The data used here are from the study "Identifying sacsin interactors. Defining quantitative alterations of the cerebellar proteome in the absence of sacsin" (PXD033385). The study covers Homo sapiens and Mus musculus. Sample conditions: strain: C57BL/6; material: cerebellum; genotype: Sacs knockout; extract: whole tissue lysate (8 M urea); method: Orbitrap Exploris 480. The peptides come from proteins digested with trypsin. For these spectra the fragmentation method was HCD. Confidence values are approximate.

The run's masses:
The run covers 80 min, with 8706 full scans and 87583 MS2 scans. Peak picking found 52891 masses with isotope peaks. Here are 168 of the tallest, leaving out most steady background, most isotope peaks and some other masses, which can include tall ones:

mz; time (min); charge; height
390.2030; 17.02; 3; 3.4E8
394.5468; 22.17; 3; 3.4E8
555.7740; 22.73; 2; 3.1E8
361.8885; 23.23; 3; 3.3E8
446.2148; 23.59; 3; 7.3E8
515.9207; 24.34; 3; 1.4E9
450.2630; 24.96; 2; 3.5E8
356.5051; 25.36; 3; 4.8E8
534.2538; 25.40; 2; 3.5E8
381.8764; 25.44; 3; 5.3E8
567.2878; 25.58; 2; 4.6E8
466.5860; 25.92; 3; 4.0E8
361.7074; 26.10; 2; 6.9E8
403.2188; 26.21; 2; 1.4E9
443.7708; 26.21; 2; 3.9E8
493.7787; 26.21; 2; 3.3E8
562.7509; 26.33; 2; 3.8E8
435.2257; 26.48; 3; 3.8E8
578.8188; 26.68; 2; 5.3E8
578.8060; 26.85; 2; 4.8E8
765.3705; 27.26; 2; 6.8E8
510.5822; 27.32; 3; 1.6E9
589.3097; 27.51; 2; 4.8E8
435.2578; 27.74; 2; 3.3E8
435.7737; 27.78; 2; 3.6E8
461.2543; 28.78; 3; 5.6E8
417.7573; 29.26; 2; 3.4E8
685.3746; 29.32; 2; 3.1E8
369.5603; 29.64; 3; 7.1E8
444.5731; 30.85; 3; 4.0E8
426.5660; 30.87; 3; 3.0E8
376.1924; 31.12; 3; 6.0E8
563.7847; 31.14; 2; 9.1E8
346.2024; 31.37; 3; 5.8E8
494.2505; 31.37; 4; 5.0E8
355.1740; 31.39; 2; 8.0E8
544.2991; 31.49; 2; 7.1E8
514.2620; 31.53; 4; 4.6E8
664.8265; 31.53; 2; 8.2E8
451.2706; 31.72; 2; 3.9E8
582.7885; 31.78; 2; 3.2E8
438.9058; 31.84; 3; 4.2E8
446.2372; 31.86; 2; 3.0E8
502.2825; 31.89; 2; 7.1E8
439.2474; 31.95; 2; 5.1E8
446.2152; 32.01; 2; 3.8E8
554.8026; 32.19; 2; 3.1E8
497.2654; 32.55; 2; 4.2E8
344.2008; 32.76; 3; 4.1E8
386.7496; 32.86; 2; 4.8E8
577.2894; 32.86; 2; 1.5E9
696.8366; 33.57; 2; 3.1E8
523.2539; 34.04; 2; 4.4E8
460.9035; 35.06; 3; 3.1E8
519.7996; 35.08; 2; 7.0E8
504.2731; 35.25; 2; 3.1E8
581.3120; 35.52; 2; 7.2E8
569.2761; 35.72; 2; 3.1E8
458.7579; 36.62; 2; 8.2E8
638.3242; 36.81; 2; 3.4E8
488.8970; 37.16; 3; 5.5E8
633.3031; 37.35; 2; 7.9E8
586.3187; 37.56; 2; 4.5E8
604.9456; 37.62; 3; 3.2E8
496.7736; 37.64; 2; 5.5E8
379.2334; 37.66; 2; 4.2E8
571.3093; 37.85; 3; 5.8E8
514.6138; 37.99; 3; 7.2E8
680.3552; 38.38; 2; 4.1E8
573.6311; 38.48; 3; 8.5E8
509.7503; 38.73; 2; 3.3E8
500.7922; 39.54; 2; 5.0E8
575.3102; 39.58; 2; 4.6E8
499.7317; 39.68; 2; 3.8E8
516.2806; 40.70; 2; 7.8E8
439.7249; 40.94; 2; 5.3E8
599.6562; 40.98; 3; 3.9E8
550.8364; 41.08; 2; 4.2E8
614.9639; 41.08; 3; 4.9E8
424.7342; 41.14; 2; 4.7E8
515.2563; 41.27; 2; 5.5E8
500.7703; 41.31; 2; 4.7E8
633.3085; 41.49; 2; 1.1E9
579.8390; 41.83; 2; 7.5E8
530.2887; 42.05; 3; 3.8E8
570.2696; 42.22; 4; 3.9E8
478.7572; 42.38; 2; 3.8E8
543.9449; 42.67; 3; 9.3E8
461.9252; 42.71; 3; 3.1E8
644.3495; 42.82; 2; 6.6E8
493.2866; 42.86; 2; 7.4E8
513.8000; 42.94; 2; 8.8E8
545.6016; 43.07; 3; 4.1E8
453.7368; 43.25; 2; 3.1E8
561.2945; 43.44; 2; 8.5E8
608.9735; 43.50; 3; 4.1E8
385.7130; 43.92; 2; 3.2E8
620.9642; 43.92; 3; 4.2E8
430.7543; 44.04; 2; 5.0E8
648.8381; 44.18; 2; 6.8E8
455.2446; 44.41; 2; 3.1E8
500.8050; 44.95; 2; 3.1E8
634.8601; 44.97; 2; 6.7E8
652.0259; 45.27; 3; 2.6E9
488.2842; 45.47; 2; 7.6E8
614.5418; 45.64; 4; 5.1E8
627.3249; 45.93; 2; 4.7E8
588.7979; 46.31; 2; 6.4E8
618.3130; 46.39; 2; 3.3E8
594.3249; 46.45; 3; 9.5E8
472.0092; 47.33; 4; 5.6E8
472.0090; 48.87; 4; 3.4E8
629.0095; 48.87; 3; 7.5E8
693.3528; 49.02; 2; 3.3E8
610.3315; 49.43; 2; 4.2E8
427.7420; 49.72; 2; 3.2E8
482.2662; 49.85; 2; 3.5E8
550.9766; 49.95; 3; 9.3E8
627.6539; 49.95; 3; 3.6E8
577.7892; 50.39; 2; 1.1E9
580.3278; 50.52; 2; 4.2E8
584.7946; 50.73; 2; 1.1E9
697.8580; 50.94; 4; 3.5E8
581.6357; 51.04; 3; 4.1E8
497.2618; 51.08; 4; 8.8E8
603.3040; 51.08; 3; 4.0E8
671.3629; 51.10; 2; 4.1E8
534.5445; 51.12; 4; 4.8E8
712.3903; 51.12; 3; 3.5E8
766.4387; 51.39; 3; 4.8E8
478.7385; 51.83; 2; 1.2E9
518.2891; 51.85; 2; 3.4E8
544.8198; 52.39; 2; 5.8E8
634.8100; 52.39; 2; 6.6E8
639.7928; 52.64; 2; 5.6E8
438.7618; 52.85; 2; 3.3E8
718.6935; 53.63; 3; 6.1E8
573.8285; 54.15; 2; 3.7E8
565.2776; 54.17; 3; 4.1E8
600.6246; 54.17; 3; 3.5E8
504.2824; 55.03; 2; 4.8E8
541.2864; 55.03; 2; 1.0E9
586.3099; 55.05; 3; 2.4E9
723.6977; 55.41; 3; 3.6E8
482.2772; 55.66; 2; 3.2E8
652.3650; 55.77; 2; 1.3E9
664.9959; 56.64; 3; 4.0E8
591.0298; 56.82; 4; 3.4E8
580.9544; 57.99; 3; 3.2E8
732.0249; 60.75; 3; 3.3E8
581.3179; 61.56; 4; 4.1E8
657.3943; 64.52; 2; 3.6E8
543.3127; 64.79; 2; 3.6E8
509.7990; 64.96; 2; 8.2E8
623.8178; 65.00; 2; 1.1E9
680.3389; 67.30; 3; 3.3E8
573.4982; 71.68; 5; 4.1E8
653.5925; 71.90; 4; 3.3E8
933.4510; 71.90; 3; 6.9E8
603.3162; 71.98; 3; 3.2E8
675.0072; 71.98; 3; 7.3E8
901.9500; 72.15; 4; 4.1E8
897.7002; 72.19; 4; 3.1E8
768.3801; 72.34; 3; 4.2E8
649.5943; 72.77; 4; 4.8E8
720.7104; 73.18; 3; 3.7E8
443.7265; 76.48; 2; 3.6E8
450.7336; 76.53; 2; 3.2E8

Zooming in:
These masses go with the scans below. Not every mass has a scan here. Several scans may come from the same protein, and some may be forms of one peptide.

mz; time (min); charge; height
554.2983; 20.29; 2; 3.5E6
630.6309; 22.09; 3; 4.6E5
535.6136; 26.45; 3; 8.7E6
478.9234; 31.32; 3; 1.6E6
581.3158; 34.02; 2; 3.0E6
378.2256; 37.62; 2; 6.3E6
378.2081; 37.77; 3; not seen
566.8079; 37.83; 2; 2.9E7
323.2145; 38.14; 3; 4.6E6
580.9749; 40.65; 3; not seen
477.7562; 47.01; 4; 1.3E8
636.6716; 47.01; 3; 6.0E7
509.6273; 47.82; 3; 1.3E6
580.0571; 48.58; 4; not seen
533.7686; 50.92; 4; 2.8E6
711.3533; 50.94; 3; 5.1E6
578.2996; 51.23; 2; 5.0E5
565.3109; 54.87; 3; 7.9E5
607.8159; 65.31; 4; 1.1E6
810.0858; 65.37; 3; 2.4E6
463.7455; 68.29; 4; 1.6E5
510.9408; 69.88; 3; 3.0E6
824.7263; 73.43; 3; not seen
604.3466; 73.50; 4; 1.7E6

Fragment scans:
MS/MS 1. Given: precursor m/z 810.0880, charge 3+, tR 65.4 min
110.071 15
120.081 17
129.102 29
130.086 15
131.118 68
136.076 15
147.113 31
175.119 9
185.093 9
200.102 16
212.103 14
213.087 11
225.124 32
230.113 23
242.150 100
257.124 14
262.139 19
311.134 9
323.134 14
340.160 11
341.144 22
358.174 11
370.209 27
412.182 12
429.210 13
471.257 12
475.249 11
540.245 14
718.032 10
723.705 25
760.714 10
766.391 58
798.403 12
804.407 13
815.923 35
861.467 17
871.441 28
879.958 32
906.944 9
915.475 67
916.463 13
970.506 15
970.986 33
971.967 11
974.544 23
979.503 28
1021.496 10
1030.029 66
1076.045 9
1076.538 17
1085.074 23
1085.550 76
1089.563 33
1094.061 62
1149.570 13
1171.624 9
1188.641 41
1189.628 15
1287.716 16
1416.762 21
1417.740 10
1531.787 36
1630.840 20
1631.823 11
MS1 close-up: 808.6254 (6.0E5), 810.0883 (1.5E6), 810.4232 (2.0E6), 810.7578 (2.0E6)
What each peak is:
147.113: y1 +K
262.139: y2 +D
475.249: y4 +NV
861.467: y7 +MRV
974.544: y8 +I
1089.563: y9 +D
1188.641: y10 +V
1287.716: y11 +V
1416.762: y12 +E
1531.787: y13 +D
766.391: y13 2+
1630.840: y14 +V
815.923: y14 2+
879.958: y15 2+ +Q
915.475: y16 2+ +A
979.503: y17 2+ +Q
1030.029: y18 2+ +T
1094.061: y19 2+ +Q
242.150: b2 +LQ
370.209: b3 +Q
471.257: b4 +T
798.403: b7 +QAQ
129.102: y1-H2O
130.086: y1-NH3
1171.624: y10-NH3
871.441: y15-NH3 2+
970.506: y17-H2O 2+
970.986: y17-NH3 2+
1085.550: y19-NH3 2+
1149.570: y20-NH3 2+
225.124: b2-NH3
804.407: precursor-NH3 3+
200.102: internal QA
212.103: internal QT-H2O
230.113: internal QT
257.124: internal QQ
340.160: internal QQT-H2O
358.174: internal QQT
429.210: internal QTQA
Plausible peptides: {"LQQTQAQVDEVVDIMRVNVDK": "99%"}
From: Vesicle-associated membrane protein 2 (Vamp2, P63044)

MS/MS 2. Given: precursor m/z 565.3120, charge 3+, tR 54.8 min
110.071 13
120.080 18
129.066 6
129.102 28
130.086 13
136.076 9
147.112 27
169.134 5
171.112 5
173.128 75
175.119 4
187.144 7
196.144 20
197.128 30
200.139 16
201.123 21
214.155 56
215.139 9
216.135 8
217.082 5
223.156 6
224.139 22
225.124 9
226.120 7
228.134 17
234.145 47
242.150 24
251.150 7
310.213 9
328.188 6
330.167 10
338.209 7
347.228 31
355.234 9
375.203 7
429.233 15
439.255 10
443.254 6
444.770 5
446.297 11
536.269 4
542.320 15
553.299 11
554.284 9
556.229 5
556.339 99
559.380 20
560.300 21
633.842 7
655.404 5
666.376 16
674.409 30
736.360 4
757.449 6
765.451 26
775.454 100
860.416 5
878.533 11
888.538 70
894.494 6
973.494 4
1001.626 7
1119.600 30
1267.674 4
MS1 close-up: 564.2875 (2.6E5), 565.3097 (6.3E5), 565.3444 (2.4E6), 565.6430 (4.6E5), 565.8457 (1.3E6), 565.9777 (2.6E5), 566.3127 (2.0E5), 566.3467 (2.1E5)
What each peak is:
147.112: y1 +K
894.494: y7
1119.600: y9 +PQ
560.300: y9 2+
633.842: y10 2+ +F
201.123: b2 +TV
129.102: y1-H2O
130.086: y1-NH3
173.128: a2
120.080: imm F
136.076: imm Y
Plausible peptides: {"TVNLFPQYVKDEIK": "90%"}
From: Secernin-3 (Scrn3, Q3TMH2)
Likely co-fragmented peptide: QLITDLVISK/2 at m/z 565.34, with y2 234.145, b2 242.150, y3 347.228, b3 355.234, y4 446.297, y5 559.380, y6 674.409, y7 775.454, y8 888.538, y9 1001.626

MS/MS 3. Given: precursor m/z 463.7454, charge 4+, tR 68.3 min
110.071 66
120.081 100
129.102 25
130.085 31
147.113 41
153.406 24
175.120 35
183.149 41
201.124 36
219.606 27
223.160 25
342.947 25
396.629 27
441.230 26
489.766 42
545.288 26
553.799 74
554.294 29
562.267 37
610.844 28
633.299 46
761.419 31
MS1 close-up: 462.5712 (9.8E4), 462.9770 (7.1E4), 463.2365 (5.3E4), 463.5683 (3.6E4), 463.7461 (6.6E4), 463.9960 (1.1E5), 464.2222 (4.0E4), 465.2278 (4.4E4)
What each peak is:
175.120: y1 +R
489.766: y7 2+
553.799: y8 2+ +Q
562.267: b4
633.299: b5 +A
545.288: y8-NH3 2+
201.124: internal SI
120.081: imm F
Plausible peptides: {"RFEEALQSIFNRWR": "90%"}
From: Unconventional myosin-Id (Myo1d, Q5SYD0)

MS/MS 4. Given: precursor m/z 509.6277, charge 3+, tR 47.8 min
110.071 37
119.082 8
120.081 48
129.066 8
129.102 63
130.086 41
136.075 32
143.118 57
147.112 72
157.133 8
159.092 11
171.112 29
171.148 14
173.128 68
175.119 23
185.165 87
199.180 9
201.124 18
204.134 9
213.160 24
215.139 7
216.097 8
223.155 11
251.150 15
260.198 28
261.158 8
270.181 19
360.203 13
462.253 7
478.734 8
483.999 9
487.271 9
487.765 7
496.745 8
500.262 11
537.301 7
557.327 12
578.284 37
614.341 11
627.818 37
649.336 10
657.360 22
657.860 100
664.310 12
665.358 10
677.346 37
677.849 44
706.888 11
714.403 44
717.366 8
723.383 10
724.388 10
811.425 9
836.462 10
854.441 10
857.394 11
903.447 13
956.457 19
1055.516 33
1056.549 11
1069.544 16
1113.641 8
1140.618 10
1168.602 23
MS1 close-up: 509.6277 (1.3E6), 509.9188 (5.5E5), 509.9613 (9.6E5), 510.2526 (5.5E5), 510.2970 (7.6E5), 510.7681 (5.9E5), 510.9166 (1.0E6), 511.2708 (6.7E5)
What each peak is:
147.112: y1 +K
260.198: y2 +L
1113.641: y9
557.327: y9 2+
614.341: y10 2+ +N
657.860: y11 2+ +S
714.403: y12 2+ +L
213.160: b2 +VL
1069.544: b9
1168.602: b10 +V
129.102: y1-H2O
130.086: y1-NH3
185.165: a2
1140.618: a10
159.092: imm W
Plausible peptides: {"VLSNPSRWEVVLK": "99%"}
From: C-Maf-inducing protein (Cmip, Q9D486)

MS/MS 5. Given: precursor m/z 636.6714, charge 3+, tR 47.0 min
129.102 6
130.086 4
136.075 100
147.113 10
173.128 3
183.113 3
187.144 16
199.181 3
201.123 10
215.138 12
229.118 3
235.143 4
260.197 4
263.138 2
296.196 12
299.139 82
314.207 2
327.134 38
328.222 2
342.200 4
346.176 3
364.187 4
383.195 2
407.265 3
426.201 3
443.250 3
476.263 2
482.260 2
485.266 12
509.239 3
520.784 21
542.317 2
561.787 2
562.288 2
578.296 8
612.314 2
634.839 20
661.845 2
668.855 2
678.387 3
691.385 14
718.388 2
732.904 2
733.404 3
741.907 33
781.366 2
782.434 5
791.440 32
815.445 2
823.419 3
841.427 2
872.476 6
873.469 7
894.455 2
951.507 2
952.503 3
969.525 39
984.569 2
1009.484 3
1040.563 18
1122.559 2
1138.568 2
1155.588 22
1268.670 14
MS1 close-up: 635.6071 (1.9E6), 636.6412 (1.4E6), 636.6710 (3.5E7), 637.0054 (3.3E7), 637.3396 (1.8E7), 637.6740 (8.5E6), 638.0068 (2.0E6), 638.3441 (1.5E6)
What each peak is:
147.113: y1 +K
260.197: y2 +I
407.265: y3 +F
678.387: y5 +RD
815.445: y6 +H
872.476: y7 +G
969.525: y8 +P
485.266: y8 2+
1040.563: y9 +A
520.784: y9 2+
1155.588: y10 +D
578.296: y10 2+
1268.670: y11 +I
634.839: y11 2+
691.385: y12 2+ +I
741.907: y13 2+ +T
791.440: y14 2+ +V
327.134: b2 +YY
426.201: b3 +V
129.102: y1-H2O
130.086: y1-NH3
951.507: y8-H2O
952.503: y8-NH3
476.263: y8-H2O 2+
1138.568: y10-NH3
732.904: y13-H2O 2+
782.434: y14-H2O 2+
509.239: b4-H2O
299.139: a2
173.128: internal VT-CO
183.113: internal VT-H2O
187.144: internal TI-CO
201.123: internal VT
215.138: internal TI
229.118: internal ID
235.143: internal YV-CO
263.138: internal YV
296.196: internal VTI-H2O
314.207: internal VTI
328.222: internal TII
342.200: internal IID
346.176: internal YVT-H2O
364.187: internal YVT
443.250: internal TIID
136.075: imm Y
733.404: y13-H2O 2+ iso1
Plausible peptides: {"YYVTIIDAPGHRDFIK": "99%"}
From: Elongation factor 1-alpha 1 (Eef1a1, P10126) (or a close relative)

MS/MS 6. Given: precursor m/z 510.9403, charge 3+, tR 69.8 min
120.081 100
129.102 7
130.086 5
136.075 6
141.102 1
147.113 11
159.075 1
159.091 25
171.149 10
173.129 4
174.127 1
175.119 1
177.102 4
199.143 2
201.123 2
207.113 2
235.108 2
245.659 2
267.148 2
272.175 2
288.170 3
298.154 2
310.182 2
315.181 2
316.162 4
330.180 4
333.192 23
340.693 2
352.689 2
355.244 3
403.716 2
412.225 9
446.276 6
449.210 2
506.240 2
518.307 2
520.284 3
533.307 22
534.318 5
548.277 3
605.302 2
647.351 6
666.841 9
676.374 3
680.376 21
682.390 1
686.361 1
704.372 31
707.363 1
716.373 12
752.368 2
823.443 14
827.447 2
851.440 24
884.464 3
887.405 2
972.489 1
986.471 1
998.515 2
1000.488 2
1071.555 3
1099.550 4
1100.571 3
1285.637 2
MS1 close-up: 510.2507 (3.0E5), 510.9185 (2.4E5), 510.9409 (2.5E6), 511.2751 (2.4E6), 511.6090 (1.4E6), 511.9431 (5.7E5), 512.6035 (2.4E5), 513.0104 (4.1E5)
What each peak is:
147.113: y1 +K
333.192: y2 +W
446.276: y3 +L
533.307: y4 +S
680.376: y5 +F
340.693: y5 2+
827.447: y6 +F
884.464: y7 +G
666.841: y10 2+ +RYE
716.373: y11 2+ +V
199.143: b2 +VV
355.244: b3 +R
518.307: b4 +Y
647.351: b5 +E
704.372: b6 +G
352.689: b6 2+
851.440: b7 +F
998.515: b8 +F
129.102: y1-H2O
130.086: y1-NH3
315.181: y2-H2O
316.162: y2-NH3
707.363: y11-H2O 2+
686.361: b6-H2O
171.149: a2
676.374: a6
823.443: a7
173.129: internal SL-CO
201.123: internal SL
207.113: internal FS-CO
235.108: internal FS
449.210: internal RYE
120.081: imm F
136.075: imm Y
159.091: imm W
Plausible peptides: {"VVRYEGFFSLWK": "99%"}
From: Mitochondrial 2-oxoglutarate/malate carrier protein (Slc25a11, Q9CR62)

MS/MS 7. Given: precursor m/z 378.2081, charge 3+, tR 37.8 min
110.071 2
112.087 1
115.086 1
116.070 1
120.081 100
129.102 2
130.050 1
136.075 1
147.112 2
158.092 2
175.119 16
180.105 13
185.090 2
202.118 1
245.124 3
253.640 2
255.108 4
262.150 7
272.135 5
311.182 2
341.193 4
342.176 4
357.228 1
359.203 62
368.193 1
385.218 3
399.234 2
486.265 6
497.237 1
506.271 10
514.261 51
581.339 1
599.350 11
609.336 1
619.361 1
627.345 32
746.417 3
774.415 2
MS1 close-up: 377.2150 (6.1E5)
What each peak is:
175.119: y1 +R
262.150: y2 +S
359.203: y3 +P
180.105: y3 2+
506.271: y4 +F
253.640: y4 2+
619.361: y5 +I
272.135: b2 +DR
385.218: b3 +I
514.261: b4 +E
627.345: b5 +I
774.415: b6 +F
158.092: y1-NH3
245.124: y2-NH3
341.193: y3-H2O
342.176: y3-NH3
255.108: b2-NH3
368.193: b3-NH3
497.237: b4-NH3
609.336: b5-H2O
357.228: a3
486.265: a4
599.350: a5
746.417: a6
185.090: internal PS
399.234: internal RIE
112.087: imm R-NH3
120.081: imm F
Plausible peptides: {"DRIEIFPSR": "99%"}
From: V-type proton ATPase subunit D (Atp6v1d, P57746)

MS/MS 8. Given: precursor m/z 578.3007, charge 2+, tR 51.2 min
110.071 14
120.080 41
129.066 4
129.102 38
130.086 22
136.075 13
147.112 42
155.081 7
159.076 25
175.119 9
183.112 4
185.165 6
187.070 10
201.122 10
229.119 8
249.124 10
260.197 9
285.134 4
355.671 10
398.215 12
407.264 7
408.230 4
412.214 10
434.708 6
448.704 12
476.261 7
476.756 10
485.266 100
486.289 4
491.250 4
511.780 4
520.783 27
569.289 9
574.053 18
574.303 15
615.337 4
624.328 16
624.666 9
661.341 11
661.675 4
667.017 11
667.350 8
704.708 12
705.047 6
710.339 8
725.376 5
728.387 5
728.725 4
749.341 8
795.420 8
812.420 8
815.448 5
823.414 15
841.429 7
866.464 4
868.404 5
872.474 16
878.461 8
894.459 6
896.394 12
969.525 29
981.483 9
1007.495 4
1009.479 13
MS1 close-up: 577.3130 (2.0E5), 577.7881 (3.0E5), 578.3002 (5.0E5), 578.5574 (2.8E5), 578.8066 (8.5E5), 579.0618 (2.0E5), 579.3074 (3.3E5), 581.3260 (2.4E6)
Relative to scan 5, this peptide measures about 752.41 Da lighter. The peaks in common include scan 5's y1, y2, y3, y6, y7, y8, y8 2+ and y9 2+.
What each peak is:
147.112: y1 +K
260.197: y2 +I
407.264: y3 +F
815.448: y6 +HRD
408.230: y6 2+
872.474: y7 +G
969.525: y8 +P
485.266: y8 2+
520.783: y9 2+ +A
187.070: b2 +DA
749.341: b7
896.394: b8 +F
448.704: b8 2+
1009.479: b9 +I
129.102: y1-H2O
130.086: y1-NH3
476.261: y8-H2O 2+
476.756: y8-NH3 2+
511.780: y9-H2O 2+
159.076: a2
868.404: a8
981.483: a9
569.289: precursor-H2O 2+
155.081: internal PG
710.339: internal PGHRDF
110.071: imm H
120.080: imm F
Plausible peptides: {"DAPGHRDFIK": "99%"}
From: Elongation factor 1-alpha 1 (Eef1a1, P10126) (or a close relative)

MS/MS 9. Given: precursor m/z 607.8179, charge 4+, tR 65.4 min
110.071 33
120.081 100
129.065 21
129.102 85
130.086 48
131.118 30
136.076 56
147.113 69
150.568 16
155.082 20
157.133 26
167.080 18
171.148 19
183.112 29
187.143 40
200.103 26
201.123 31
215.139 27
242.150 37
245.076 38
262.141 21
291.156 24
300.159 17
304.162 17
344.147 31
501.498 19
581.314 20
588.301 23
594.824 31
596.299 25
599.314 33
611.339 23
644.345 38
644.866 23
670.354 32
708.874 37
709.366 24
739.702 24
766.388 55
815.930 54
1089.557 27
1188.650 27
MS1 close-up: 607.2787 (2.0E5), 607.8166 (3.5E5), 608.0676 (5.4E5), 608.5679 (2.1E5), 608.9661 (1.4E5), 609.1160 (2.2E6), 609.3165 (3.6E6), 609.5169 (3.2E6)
The same neutral mass as scan 1, at another charge and at about the same time. The peaks in common include scan 1's b2, y1, y2, y9, y10, y13 2+ and y14 2+.
What each peak is:
147.113: y1 +K
262.141: y2 +D
1089.557: y9
1188.650: y10 +V
594.824: y10 2+
708.874: y12 2+ +EV
766.388: y13 2+ +D
815.930: y14 2+ +V
242.150: b2 +LQ
599.314: b5 +QTQ
670.354: b6 +A
129.102: y1-H2O
130.086: y1-NH3
581.314: b5-H2O
344.147: internal VDE
Plausible peptides: {"LQQTQAQVDEVVDIMRVNVDK": "99%"}
From: Vesicle-associated membrane protein 2 (Vamp2, P63044)

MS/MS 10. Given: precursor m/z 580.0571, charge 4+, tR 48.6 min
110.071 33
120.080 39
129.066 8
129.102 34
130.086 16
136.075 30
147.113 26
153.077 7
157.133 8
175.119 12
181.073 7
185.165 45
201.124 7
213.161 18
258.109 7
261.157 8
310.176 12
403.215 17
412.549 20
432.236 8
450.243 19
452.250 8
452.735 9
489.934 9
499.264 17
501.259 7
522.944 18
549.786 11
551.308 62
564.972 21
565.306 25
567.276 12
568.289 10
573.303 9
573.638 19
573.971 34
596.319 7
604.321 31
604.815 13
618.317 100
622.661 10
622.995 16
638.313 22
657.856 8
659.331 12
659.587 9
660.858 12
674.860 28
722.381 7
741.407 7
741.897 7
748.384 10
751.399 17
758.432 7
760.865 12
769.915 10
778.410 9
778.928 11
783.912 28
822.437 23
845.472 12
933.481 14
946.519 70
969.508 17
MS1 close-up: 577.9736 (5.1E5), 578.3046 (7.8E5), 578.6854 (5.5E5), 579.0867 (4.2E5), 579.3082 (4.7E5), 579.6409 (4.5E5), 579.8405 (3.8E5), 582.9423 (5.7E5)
What each peak is:
147.113: y1 +K
310.176: y2 +Y
452.250: y4 +AA
567.276: y5 +D
638.313: y6 +A
751.399: y7 +I
822.437: y8 +A
969.508: y9 +F
452.735: b7 2+
501.259: b8 2+ +P
549.786: b9 2+ +P
618.317: b10 2+ +H
412.549: b10 3+
674.860: b11 2+ +L
450.243: b11 3+
499.264: b12 3+ +F
783.912: b13 2+ +A
522.944: b13 3+
933.481: b16 2+ +IAD
622.661: b16 3+
129.102: y1-H2O
130.086: y1-NH3
258.109: internal ADA
110.071: imm H
120.080: imm F
136.075: imm Y
622.995: b16 3+ iso1
Plausible peptides: {"GRELYERPPHLFAIADAAYK": "99%"}
From: Unconventional myosin-Id (Myo1d, Q5SYD0)

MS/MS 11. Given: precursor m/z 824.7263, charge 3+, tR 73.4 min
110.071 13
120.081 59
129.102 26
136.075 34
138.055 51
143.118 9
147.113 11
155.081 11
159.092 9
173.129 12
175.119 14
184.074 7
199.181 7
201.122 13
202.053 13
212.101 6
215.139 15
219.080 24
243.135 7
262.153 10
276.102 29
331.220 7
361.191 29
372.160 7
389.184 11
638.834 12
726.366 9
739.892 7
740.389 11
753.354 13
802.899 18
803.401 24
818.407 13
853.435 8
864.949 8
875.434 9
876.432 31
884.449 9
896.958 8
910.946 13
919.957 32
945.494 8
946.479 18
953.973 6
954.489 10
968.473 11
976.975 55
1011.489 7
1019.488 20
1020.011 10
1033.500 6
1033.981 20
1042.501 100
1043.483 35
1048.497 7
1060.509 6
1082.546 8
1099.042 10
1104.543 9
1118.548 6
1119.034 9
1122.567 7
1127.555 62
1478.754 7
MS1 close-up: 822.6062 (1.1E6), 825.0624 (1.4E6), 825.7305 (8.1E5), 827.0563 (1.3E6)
What each peak is: no assignments
Plausible peptides: unidentified

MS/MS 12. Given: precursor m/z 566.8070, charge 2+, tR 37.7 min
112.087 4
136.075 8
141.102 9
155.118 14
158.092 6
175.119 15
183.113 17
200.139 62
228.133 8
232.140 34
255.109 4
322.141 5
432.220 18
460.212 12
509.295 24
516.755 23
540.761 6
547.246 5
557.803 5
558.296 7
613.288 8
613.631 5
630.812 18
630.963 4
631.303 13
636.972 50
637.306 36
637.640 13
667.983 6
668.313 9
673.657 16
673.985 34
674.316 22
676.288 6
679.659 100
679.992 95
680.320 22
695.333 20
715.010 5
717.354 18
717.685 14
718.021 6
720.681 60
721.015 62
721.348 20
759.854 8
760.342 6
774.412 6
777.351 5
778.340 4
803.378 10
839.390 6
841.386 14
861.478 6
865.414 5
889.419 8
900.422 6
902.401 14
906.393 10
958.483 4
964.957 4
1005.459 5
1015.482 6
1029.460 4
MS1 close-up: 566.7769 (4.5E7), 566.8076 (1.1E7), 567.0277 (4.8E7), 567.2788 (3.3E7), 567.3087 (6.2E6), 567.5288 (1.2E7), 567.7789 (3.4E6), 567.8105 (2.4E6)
What each peak is:
175.119: y1 +R
861.478: y7
509.295: y8 2+ +R
774.412: b6
958.483: b8 +PS
158.092: y1-NH3
255.109: b2-NH3
557.803: precursor-H2O 2+
558.296: precursor-NH3 2+
112.087: imm R-NH3
Plausible peptides: {"DRIEIFPSR": "90%"}
From: V-type proton ATPase subunit D (Atp6v1d, P57746)

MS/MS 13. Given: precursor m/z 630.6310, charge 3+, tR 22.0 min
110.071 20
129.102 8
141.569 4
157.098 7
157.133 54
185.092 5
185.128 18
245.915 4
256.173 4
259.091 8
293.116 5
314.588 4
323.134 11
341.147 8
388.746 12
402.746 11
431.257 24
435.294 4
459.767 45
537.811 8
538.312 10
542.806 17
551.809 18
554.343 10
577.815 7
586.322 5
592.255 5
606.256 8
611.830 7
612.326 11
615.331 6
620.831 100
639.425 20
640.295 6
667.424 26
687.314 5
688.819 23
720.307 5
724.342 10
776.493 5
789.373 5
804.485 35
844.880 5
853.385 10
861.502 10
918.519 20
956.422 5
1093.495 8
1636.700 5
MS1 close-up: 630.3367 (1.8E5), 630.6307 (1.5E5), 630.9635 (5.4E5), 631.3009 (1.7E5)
What each peak is:
606.256: y5
720.307: y6 +N
956.422: y8 +HV
1093.495: y9 +H
640.295: y11 2+ +SV
688.819: y12 2+ +P
724.342: y13 2+ +A
853.385: y15 2+ +EE
185.128: b2 +AI
844.880: y15-NH3 2+
157.133: a2
110.071: imm H
Plausible peptides: {"AIEEAPSVHHVNPSC[Carbamidomethyl]KD": "99%"}
From: Prostaglandin E synthase 2 (Ptges2, Q8BWM0)

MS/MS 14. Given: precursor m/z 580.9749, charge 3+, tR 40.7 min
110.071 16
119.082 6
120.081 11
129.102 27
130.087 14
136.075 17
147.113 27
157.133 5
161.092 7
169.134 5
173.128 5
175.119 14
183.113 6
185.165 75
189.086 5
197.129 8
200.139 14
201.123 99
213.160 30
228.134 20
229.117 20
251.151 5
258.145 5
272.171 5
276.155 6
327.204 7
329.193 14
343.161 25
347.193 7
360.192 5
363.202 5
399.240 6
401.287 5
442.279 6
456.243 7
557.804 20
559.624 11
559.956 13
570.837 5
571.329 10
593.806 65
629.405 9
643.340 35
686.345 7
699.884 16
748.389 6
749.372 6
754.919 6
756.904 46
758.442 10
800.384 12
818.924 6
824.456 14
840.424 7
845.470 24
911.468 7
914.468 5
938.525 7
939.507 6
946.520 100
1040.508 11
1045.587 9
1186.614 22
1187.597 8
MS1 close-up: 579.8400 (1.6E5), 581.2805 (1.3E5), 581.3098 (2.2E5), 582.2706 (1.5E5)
What each peak is:
147.113: y1 +K
276.155: y2 +E
347.193: y3 +A
1186.614: y10
593.806: y10 2+
643.340: y11 2+ +V
699.884: y12 2+ +L
756.904: y13 2+ +N
229.117: b2 +DI
343.161: b3 +N
456.243: b4 +L
129.102: y1-H2O
130.087: y1-NH3
258.145: y2-H2O
748.389: y13-NH3 2+
201.123: a2
327.204: internal NLV
Plausible peptides: {"DINLVPTRQEVEAEK": "99%"}
From: Pleckstrin homology domain-containing family A member 6 (Plekha6, Q7TQG1)
Likely co-fragmented peptide: IVTSEEVIIR/2 at m/z 579.84, with y1 175.119, b2 213.160, y3 401.287, y6 758.442, y7 845.470, y8 946.520, y9 1045.587

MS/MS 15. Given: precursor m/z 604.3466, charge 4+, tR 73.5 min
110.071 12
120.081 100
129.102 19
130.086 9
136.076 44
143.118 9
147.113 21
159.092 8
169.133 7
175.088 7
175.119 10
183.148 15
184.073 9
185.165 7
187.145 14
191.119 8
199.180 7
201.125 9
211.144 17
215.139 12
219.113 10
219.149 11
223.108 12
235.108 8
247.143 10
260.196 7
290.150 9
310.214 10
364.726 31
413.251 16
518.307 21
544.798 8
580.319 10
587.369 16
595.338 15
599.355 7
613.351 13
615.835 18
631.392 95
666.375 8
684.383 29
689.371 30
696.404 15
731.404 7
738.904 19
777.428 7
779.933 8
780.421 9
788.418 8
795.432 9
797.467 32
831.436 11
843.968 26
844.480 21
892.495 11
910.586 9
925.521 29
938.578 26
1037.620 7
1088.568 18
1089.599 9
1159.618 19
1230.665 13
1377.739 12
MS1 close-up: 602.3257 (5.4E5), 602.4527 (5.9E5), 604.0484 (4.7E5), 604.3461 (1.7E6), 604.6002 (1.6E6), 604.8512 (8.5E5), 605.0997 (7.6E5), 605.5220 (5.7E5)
What each peak is:
147.113: y1 +K
613.351: y4 +FRY
684.383: y5 +A
797.467: y6 +L
925.521: y7 +Q
1088.568: y8 +Y
544.798: y8 2+
1159.618: y9 +A
580.319: y9 2+
1230.665: y10 +A
615.835: y10 2+
1377.739: y11 +F
689.371: y11 2+
738.904: y12 2+ +V
795.432: y13 2+ +L
843.968: y14 2+ +P
892.495: y15 2+ +P
595.338: y15 3+
518.307: b4
631.392: b5 +L
364.726: b6 2+ +P
413.251: b7 2+ +P
938.578: b8 +L
129.102: y1-H2O
130.086: y1-NH3
910.586: a8
183.148: internal LP-CO
187.145: internal TL-CO
191.119: internal FA-CO
211.144: internal LP
215.139: internal TL
219.113: internal FA
219.149: internal VF-CO
235.108: internal AY
247.143: internal VF
290.150: internal FAA
310.214: internal PLV
599.355: internal PLVFAA
120.081: imm F
136.076: imm Y
Plausible peptides: {"IRFTLPPLVFAAYQLAFRYK": "99%"}
From: Vacuolar protein sorting-associated protein 35 (Vps35, Q9EQH3)

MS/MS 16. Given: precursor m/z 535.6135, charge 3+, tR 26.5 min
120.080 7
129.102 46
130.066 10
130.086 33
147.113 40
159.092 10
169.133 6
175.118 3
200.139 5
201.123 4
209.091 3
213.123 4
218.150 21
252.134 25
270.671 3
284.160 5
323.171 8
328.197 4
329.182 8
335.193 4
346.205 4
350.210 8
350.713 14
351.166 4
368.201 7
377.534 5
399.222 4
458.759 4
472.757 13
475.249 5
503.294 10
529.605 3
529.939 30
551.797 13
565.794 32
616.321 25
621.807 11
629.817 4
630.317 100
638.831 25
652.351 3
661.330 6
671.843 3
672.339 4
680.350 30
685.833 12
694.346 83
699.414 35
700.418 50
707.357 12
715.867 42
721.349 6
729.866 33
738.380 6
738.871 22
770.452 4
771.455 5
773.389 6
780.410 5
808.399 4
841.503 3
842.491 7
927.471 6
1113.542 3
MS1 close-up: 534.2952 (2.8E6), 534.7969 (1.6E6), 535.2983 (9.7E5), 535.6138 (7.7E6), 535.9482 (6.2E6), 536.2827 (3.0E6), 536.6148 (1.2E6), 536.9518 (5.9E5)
What each peak is:
147.113: y1 +K
218.150: y2 +A
346.205: y3 +Q
475.249: y4 +E
661.330: y5 +W
808.399: y6 +F
270.671: b4 2+
335.193: b5 2+ +E
399.222: b6 2+ +Q
472.757: b7 2+ +F
565.794: b8 2+ +W
630.317: b9 2+ +E
694.346: b10 2+ +Q
729.866: b11 2+ +A
129.102: y1-H2O
130.086: y1-NH3
200.139: y2-H2O
201.123: y2-NH3
328.197: y3-H2O
329.182: y3-NH3
715.867: y11-H2O 2+
652.351: b5-NH3
780.410: b6-NH3
927.471: b7-NH3
621.807: b9-NH3 2+
685.833: b10-NH3 2+
721.349: b11-NH3 2+
529.605: precursor-H2O 3+
529.939: precursor-NH3 3+
120.080: imm F
159.092: imm W
Plausible peptides: {"RINREQFWEQAK": "99%"}
From: Drebrin (Dbn1, Q9QXS6)

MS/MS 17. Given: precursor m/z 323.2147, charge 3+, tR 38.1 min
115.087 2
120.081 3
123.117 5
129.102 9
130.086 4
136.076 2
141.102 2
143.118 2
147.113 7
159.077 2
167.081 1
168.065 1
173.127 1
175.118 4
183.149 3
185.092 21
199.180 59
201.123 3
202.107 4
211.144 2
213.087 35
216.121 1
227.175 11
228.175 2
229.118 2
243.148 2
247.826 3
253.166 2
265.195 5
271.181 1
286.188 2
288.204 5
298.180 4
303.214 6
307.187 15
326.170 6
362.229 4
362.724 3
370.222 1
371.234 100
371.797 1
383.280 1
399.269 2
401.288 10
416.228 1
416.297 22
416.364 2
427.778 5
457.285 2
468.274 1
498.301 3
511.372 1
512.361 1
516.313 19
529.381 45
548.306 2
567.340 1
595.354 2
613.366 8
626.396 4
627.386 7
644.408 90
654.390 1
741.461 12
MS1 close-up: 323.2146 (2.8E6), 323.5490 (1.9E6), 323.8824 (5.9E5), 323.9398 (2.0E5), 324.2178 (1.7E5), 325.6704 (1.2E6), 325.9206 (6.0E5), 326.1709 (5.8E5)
What each peak is:
147.113: y1 +K
303.214: y2 +R
416.297: y3 +L
529.381: y4 +I
265.195: y4 2+
644.408: y5 +D
741.461: y6 +P
371.234: y6 2+
247.826: y6 3+
427.778: y7 2+ +L
227.175: b2 +IL
129.102: y1-H2O
130.086: y1-NH3
286.188: y2-NH3
399.269: y3-NH3
511.372: y4-H2O
626.396: y5-H2O
627.386: y5-NH3
362.229: y6-H2O 2+
362.724: y6-NH3 2+
199.180: a2
183.149: internal LP-CO
185.092: internal PD-CO
201.123: internal DI-CO
211.144: internal LP
213.087: internal PD
229.118: internal DI
326.170: internal LPD
498.301: internal DILR
595.354: internal PDILR
228.175: b2 iso1
Plausible peptides: {"ILPDILRK": "99%"}
From: Cystathionine beta-synthase (Cbs, Q91WT9)

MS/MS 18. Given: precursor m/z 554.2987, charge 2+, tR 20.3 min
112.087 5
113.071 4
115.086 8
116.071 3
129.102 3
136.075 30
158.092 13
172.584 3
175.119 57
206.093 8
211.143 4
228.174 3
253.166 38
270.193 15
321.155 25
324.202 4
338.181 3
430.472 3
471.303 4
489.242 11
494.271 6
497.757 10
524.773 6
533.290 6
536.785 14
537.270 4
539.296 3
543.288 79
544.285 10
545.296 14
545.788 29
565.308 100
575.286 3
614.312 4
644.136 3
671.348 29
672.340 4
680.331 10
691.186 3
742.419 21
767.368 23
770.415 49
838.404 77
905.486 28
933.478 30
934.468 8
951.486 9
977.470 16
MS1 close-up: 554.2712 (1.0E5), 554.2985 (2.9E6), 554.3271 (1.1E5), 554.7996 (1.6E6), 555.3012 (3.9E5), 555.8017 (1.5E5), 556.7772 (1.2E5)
What each peak is:
175.119: y1 +R
338.181: y2 +Y
494.271: y4 +GV
565.308: y5 +A
680.331: y6 +D
767.368: y7 +S
838.404: y8 +A
497.757: y9 2+ +R
270.193: b2 +LR
543.288: b5 +ASD
671.348: b7 +AG
770.415: b8 +V
933.478: b9 +Y
158.092: y1-NH3
321.155: y2-NH3
977.470: y9-NH3
489.242: y9-NH3 2+
253.166: b2-NH3
324.202: b3-NH3
742.419: a8
905.486: a9
545.296: precursor-H2O 2+
545.788: precursor-NH3 2+
112.087: imm R-NH3
136.075: imm Y
Plausible peptides: {"LRASDAGVYR": "99%"}
From: a variant or close relative of Versican core protein (Vcan, Q62059)

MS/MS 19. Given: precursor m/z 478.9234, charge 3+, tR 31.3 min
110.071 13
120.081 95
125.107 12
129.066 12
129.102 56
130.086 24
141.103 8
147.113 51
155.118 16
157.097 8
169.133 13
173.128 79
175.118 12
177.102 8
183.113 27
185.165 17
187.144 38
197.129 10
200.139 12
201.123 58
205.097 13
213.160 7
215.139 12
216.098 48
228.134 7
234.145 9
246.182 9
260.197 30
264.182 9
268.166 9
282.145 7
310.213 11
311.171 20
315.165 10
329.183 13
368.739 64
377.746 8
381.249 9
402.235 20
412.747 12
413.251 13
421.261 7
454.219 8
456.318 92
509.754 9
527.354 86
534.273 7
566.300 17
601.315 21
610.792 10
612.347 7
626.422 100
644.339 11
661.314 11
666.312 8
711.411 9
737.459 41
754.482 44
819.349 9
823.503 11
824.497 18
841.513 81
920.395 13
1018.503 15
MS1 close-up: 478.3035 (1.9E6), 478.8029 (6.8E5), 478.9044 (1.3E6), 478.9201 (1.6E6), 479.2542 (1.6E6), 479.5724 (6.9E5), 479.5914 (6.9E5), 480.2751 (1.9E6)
What each peak is:
147.113: y1 +K
246.182: y2 +V
601.315: y5 +PEE
1018.503: y9
509.754: y9 2+
566.300: y10 2+ +L
644.339: y12 2+ +GV
205.097: b2 +FG
129.102: y1-H2O
130.086: y1-NH3
711.411: y6-H2O
177.102: a2
120.081: imm F
Plausible peptides: {"FGVLSDSKPEEVK": "90%"}
From: Nuclear pore complex protein Nup153 (Nup153, E9Q3G8)

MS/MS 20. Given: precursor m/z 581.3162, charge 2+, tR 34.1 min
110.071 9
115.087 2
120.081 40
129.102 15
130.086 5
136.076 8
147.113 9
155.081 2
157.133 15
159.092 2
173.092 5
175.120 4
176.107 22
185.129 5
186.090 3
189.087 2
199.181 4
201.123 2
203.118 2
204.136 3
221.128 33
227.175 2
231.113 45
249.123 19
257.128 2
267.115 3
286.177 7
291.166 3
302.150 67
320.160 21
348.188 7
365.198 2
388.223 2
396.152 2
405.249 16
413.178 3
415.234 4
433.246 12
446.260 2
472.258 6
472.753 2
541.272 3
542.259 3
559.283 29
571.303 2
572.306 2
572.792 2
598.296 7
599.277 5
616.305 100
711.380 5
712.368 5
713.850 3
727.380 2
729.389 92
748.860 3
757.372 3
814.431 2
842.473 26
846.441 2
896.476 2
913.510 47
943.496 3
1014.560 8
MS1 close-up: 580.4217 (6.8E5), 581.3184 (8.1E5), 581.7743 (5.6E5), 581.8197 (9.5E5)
What each peak is:
147.113: y1 +K
204.136: y2 +G
291.166: y3 +S
348.188: y4 +G
559.283: y6 +PN
616.305: y7 +G
729.389: y8 +I
365.198: y8 2+
842.473: y9 +I
913.510: y10 +A
1014.560: y11 +T
249.123: b2 +FT
320.160: b3 +A
433.246: b4 +I
129.102: y1-H2O
130.086: y1-NH3
541.272: y6-H2O
542.259: y6-NH3
598.296: y7-H2O
599.277: y7-NH3
711.380: y8-H2O
712.368: y8-NH3
896.476: y10-NH3
231.113: b2-H2O
302.150: b3-H2O
415.234: b4-H2O
221.128: a2
405.249: a4
572.306: precursor-H2O 2+
155.081: internal GP
157.133: internal AI-CO
173.092: internal TA
185.129: internal AI
199.181: internal II-CO
227.175: internal II
286.177: internal TAI
413.178: internal PNGSG
120.081: imm F
Plausible peptides: {"FTAIIGPNGSGK": "99%"}
From: Structural maintenance of chromosomes protein 1A (Smc1a, Q9CU62)

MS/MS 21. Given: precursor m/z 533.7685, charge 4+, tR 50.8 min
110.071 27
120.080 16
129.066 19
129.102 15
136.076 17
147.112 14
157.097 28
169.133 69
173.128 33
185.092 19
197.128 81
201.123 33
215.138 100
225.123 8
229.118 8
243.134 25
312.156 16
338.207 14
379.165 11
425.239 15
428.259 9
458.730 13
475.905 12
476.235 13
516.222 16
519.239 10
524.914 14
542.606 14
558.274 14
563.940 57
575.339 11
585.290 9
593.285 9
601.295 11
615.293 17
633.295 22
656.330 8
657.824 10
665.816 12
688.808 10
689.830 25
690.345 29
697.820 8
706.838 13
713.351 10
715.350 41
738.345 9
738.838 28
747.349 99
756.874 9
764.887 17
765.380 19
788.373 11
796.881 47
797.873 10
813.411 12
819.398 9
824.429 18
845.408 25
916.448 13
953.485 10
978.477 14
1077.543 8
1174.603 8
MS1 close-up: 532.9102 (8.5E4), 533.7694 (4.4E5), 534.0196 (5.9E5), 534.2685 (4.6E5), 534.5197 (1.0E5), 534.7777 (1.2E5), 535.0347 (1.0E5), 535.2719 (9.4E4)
What each peak is:
379.165: y3 +NM[Oxidation]V
516.222: y4 +H
519.239: y8 2+
633.295: y10 2+ +ID
689.830: y11 2+ +I
747.349: y12 2+ +D
796.881: y13 2+ +V
845.408: y14 2+ +P
563.940: y14 3+
243.134: b2 +EI
201.123: y2-CH4SO
601.295: y10-CH4SO 2+
715.350: y12-CH4SO 2+
738.345: y12-H2O 2+
738.838: y12-NH3 2+
764.887: y13-CH4SO 2+
788.373: y13-NH3 2+
813.411: y14-CH4SO 2+
225.123: b2-H2O
338.207: b3-H2O
425.239: b4-H2O
215.138: a2
157.097: internal SP-CO
169.133: internal PV-CO
185.092: internal SP
197.128: internal PV
229.118: internal DI
312.156: internal PVD
110.071: imm H
Plausible peptides: {"EILSPVDIIDRNNHHNM[Oxidation]V": "99%"}
From: Phospholipid phosphatase 3 (Plpp3, Q99JY8)

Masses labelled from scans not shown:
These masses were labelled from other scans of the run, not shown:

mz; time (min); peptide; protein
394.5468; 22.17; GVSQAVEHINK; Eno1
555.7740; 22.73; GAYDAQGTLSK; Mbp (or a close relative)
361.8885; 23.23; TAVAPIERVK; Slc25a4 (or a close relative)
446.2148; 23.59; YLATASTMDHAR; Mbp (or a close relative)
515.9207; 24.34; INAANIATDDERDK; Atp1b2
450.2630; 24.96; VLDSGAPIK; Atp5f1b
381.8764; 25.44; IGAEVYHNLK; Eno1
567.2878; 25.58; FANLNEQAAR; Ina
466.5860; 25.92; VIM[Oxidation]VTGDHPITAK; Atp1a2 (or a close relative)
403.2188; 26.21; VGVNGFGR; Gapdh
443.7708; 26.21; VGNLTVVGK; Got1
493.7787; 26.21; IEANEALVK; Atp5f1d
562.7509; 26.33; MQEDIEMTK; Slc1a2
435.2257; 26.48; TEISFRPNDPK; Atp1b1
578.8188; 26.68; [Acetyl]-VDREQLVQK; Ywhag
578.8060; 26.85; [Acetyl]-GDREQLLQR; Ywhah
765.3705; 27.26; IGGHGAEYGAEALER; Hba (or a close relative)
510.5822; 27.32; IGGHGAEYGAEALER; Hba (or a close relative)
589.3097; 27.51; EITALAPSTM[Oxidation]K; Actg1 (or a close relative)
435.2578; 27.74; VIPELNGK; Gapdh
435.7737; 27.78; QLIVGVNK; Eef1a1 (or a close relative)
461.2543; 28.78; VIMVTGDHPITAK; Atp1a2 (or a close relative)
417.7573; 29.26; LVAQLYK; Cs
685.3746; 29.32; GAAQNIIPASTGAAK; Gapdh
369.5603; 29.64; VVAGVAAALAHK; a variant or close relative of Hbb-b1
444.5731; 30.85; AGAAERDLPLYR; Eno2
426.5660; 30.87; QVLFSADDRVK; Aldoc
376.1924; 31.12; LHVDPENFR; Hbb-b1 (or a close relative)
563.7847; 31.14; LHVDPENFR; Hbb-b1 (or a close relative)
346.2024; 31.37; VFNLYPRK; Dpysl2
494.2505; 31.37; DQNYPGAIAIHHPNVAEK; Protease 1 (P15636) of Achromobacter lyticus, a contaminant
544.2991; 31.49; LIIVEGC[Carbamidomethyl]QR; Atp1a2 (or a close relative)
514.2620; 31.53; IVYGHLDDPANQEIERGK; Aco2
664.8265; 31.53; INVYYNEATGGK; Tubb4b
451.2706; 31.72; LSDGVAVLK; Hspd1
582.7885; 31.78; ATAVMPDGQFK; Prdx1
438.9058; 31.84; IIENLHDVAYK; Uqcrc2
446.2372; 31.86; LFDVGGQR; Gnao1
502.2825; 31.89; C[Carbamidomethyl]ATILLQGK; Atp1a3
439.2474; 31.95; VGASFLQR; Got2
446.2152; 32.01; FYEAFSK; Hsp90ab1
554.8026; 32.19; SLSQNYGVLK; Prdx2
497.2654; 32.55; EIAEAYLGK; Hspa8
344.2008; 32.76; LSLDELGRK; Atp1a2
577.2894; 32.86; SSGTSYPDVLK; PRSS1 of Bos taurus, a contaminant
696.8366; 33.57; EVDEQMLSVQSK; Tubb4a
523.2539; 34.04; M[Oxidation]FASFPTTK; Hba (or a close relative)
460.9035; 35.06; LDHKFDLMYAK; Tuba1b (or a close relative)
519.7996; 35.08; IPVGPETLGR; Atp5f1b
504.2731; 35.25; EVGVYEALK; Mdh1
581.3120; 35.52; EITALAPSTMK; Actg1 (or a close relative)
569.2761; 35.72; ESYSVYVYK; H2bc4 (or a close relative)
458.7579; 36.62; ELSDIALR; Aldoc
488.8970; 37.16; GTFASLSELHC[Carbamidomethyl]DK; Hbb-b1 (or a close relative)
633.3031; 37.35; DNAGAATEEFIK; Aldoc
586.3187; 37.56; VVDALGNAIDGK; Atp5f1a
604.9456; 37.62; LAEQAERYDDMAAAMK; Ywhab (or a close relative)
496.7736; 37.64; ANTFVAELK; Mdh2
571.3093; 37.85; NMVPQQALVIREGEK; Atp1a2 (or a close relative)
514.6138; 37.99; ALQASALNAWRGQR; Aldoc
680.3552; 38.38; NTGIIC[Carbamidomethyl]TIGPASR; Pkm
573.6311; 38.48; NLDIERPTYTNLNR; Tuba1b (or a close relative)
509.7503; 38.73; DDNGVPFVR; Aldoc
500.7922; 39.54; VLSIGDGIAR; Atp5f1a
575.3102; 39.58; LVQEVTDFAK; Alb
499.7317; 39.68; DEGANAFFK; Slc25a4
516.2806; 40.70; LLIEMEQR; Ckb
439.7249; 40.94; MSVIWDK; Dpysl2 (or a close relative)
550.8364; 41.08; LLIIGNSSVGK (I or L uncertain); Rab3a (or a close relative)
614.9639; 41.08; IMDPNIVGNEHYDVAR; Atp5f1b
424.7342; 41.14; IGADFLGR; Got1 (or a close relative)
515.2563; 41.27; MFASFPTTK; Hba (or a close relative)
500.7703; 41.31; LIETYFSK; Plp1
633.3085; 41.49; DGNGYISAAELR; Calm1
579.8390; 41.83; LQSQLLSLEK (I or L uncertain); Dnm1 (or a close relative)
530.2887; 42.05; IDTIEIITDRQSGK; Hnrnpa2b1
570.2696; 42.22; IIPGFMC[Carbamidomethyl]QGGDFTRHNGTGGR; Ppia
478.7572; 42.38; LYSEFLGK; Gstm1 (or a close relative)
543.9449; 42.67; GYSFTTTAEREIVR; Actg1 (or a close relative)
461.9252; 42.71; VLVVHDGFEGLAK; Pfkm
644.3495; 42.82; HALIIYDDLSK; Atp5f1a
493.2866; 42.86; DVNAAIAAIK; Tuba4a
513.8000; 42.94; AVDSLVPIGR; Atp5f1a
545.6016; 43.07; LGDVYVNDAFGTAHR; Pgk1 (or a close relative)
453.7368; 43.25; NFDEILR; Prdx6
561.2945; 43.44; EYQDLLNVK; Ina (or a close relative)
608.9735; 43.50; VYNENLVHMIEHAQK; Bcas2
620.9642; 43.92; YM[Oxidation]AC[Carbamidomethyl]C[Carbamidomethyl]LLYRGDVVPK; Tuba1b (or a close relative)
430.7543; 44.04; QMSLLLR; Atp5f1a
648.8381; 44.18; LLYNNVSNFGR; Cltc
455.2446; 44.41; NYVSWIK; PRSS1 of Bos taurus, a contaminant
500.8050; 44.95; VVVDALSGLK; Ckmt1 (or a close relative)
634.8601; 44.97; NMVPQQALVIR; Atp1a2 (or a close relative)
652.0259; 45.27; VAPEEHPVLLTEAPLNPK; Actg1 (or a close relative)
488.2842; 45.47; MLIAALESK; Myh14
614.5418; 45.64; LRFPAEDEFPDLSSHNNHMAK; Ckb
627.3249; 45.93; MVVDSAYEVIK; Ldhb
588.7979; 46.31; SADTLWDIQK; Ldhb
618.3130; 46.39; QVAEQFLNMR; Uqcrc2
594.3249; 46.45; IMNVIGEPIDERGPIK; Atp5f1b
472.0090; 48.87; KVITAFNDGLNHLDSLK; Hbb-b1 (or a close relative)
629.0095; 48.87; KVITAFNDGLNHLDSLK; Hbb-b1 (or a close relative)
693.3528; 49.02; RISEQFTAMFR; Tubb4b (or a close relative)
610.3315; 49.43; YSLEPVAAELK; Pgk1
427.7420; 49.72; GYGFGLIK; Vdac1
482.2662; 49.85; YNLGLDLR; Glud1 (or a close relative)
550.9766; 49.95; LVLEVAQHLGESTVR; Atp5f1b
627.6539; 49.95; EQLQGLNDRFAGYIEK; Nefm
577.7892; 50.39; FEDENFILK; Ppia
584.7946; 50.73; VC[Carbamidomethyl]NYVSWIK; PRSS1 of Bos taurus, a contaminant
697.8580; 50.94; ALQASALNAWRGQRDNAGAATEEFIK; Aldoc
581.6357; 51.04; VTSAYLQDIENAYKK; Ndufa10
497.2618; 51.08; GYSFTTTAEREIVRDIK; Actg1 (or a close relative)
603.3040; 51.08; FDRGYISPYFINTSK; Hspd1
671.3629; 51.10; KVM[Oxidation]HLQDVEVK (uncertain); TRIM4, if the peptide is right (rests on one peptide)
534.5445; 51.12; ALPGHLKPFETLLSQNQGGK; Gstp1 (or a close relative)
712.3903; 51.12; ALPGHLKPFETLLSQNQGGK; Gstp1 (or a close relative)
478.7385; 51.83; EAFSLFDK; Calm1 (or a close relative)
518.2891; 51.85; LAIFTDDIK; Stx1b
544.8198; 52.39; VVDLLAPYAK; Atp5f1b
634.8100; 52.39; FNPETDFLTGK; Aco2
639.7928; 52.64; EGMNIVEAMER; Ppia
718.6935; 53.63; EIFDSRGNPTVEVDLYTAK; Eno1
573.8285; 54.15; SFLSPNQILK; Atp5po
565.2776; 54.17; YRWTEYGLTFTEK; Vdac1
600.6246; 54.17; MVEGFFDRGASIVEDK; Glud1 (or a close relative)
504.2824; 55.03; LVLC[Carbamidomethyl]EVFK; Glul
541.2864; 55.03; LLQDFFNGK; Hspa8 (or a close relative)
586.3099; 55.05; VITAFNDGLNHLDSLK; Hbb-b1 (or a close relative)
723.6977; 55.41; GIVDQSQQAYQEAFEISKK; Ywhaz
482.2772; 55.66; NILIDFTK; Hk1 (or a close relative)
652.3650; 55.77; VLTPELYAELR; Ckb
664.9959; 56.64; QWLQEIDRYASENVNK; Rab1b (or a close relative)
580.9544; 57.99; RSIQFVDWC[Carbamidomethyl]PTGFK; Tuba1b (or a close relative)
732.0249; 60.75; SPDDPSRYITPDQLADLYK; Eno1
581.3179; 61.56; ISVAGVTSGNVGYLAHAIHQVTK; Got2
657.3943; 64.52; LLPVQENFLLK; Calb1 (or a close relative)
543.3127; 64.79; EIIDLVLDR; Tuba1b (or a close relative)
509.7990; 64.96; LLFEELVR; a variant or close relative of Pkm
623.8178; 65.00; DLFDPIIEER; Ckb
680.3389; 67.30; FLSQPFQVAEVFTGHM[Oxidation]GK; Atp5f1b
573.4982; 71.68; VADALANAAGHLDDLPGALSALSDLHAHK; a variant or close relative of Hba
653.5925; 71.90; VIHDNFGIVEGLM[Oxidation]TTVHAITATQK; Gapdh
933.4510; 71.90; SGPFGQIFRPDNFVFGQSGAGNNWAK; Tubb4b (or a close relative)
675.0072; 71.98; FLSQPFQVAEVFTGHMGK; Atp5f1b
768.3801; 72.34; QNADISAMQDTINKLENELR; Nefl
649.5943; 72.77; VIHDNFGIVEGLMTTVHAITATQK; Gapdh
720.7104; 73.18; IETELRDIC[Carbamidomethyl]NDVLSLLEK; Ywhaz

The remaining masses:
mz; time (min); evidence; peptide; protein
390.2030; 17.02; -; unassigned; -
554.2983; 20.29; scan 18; LRASDAGVYR; a variant or close relative of Vcan
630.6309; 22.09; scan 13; AIEEAPSVHHVNPSC[Carbamidomethyl]KD; Ptges2
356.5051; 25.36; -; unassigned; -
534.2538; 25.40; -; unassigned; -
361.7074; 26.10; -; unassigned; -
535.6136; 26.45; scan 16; RINREQFWEQAK; Dbn1
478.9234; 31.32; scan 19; FGVLSDSKPEEVK; Nup153
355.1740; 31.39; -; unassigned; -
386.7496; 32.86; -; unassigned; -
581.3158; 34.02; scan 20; FTAIIGPNGSGK; Smc1a
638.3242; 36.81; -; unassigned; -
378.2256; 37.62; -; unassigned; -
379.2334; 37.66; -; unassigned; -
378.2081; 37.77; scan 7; DRIEIFPSR; Atp6v1d
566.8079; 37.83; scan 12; DRIEIFPSR; Atp6v1d
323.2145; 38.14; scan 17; ILPDILRK; Cbs
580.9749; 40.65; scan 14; DINLVPTRQEVEAEK; Plekha6
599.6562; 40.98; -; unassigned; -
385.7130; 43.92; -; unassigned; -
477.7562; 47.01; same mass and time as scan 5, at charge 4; YYVTIIDAPGHRDFIK; Eef1a1 (or a close relative)
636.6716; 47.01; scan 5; YYVTIIDAPGHRDFIK; Eef1a1 (or a close relative)
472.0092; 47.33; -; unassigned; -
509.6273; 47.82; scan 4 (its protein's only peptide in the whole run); VLSNPSRWEVVLK; Cmip (rests on one peptide)
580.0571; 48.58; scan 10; GRELYERPPHLFAIADAAYK; Myo1d
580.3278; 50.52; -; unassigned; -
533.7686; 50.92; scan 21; EILSPVDIIDRNNHHNM[Oxidation]V; Plpp3
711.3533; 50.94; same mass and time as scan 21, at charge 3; EILSPVDIIDRNNHHNM[Oxidation]V; Plpp3
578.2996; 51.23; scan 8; DAPGHRDFIK; Eef1a1 (or a close relative)
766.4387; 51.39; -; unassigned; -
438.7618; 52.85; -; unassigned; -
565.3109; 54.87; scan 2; TVNLFPQYVKDEIK; Scrn3
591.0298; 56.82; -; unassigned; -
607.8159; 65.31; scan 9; LQQTQAQVDEVVDIMRVNVDK; Vamp2
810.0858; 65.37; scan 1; LQQTQAQVDEVVDIMRVNVDK; Vamp2
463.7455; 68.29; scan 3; RFEEALQSIFNRWR; Myo1d
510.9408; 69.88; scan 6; VVRYEGFFSLWK; Slc25a11
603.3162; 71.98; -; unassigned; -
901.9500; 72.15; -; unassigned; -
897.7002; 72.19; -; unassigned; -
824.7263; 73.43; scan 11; unassigned; -
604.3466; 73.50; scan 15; IRFTLPPLVFAAYQLAFRYK; Vps35
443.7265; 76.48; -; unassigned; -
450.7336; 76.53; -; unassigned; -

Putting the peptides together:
- Scans 3 and 10: 2 peptides of Unconventional myosin-Id (Myo1d, Q5SYD0). These scans cover residues 68-87 and 771-784 of its 1006 residues.
- Scans 5 and 8: 2 peptides of Elongation factor 1-alpha 1 (Eef1a1, P10126). These scans cover residues 85-100 of its 462 residues. Each could also come from a close relative.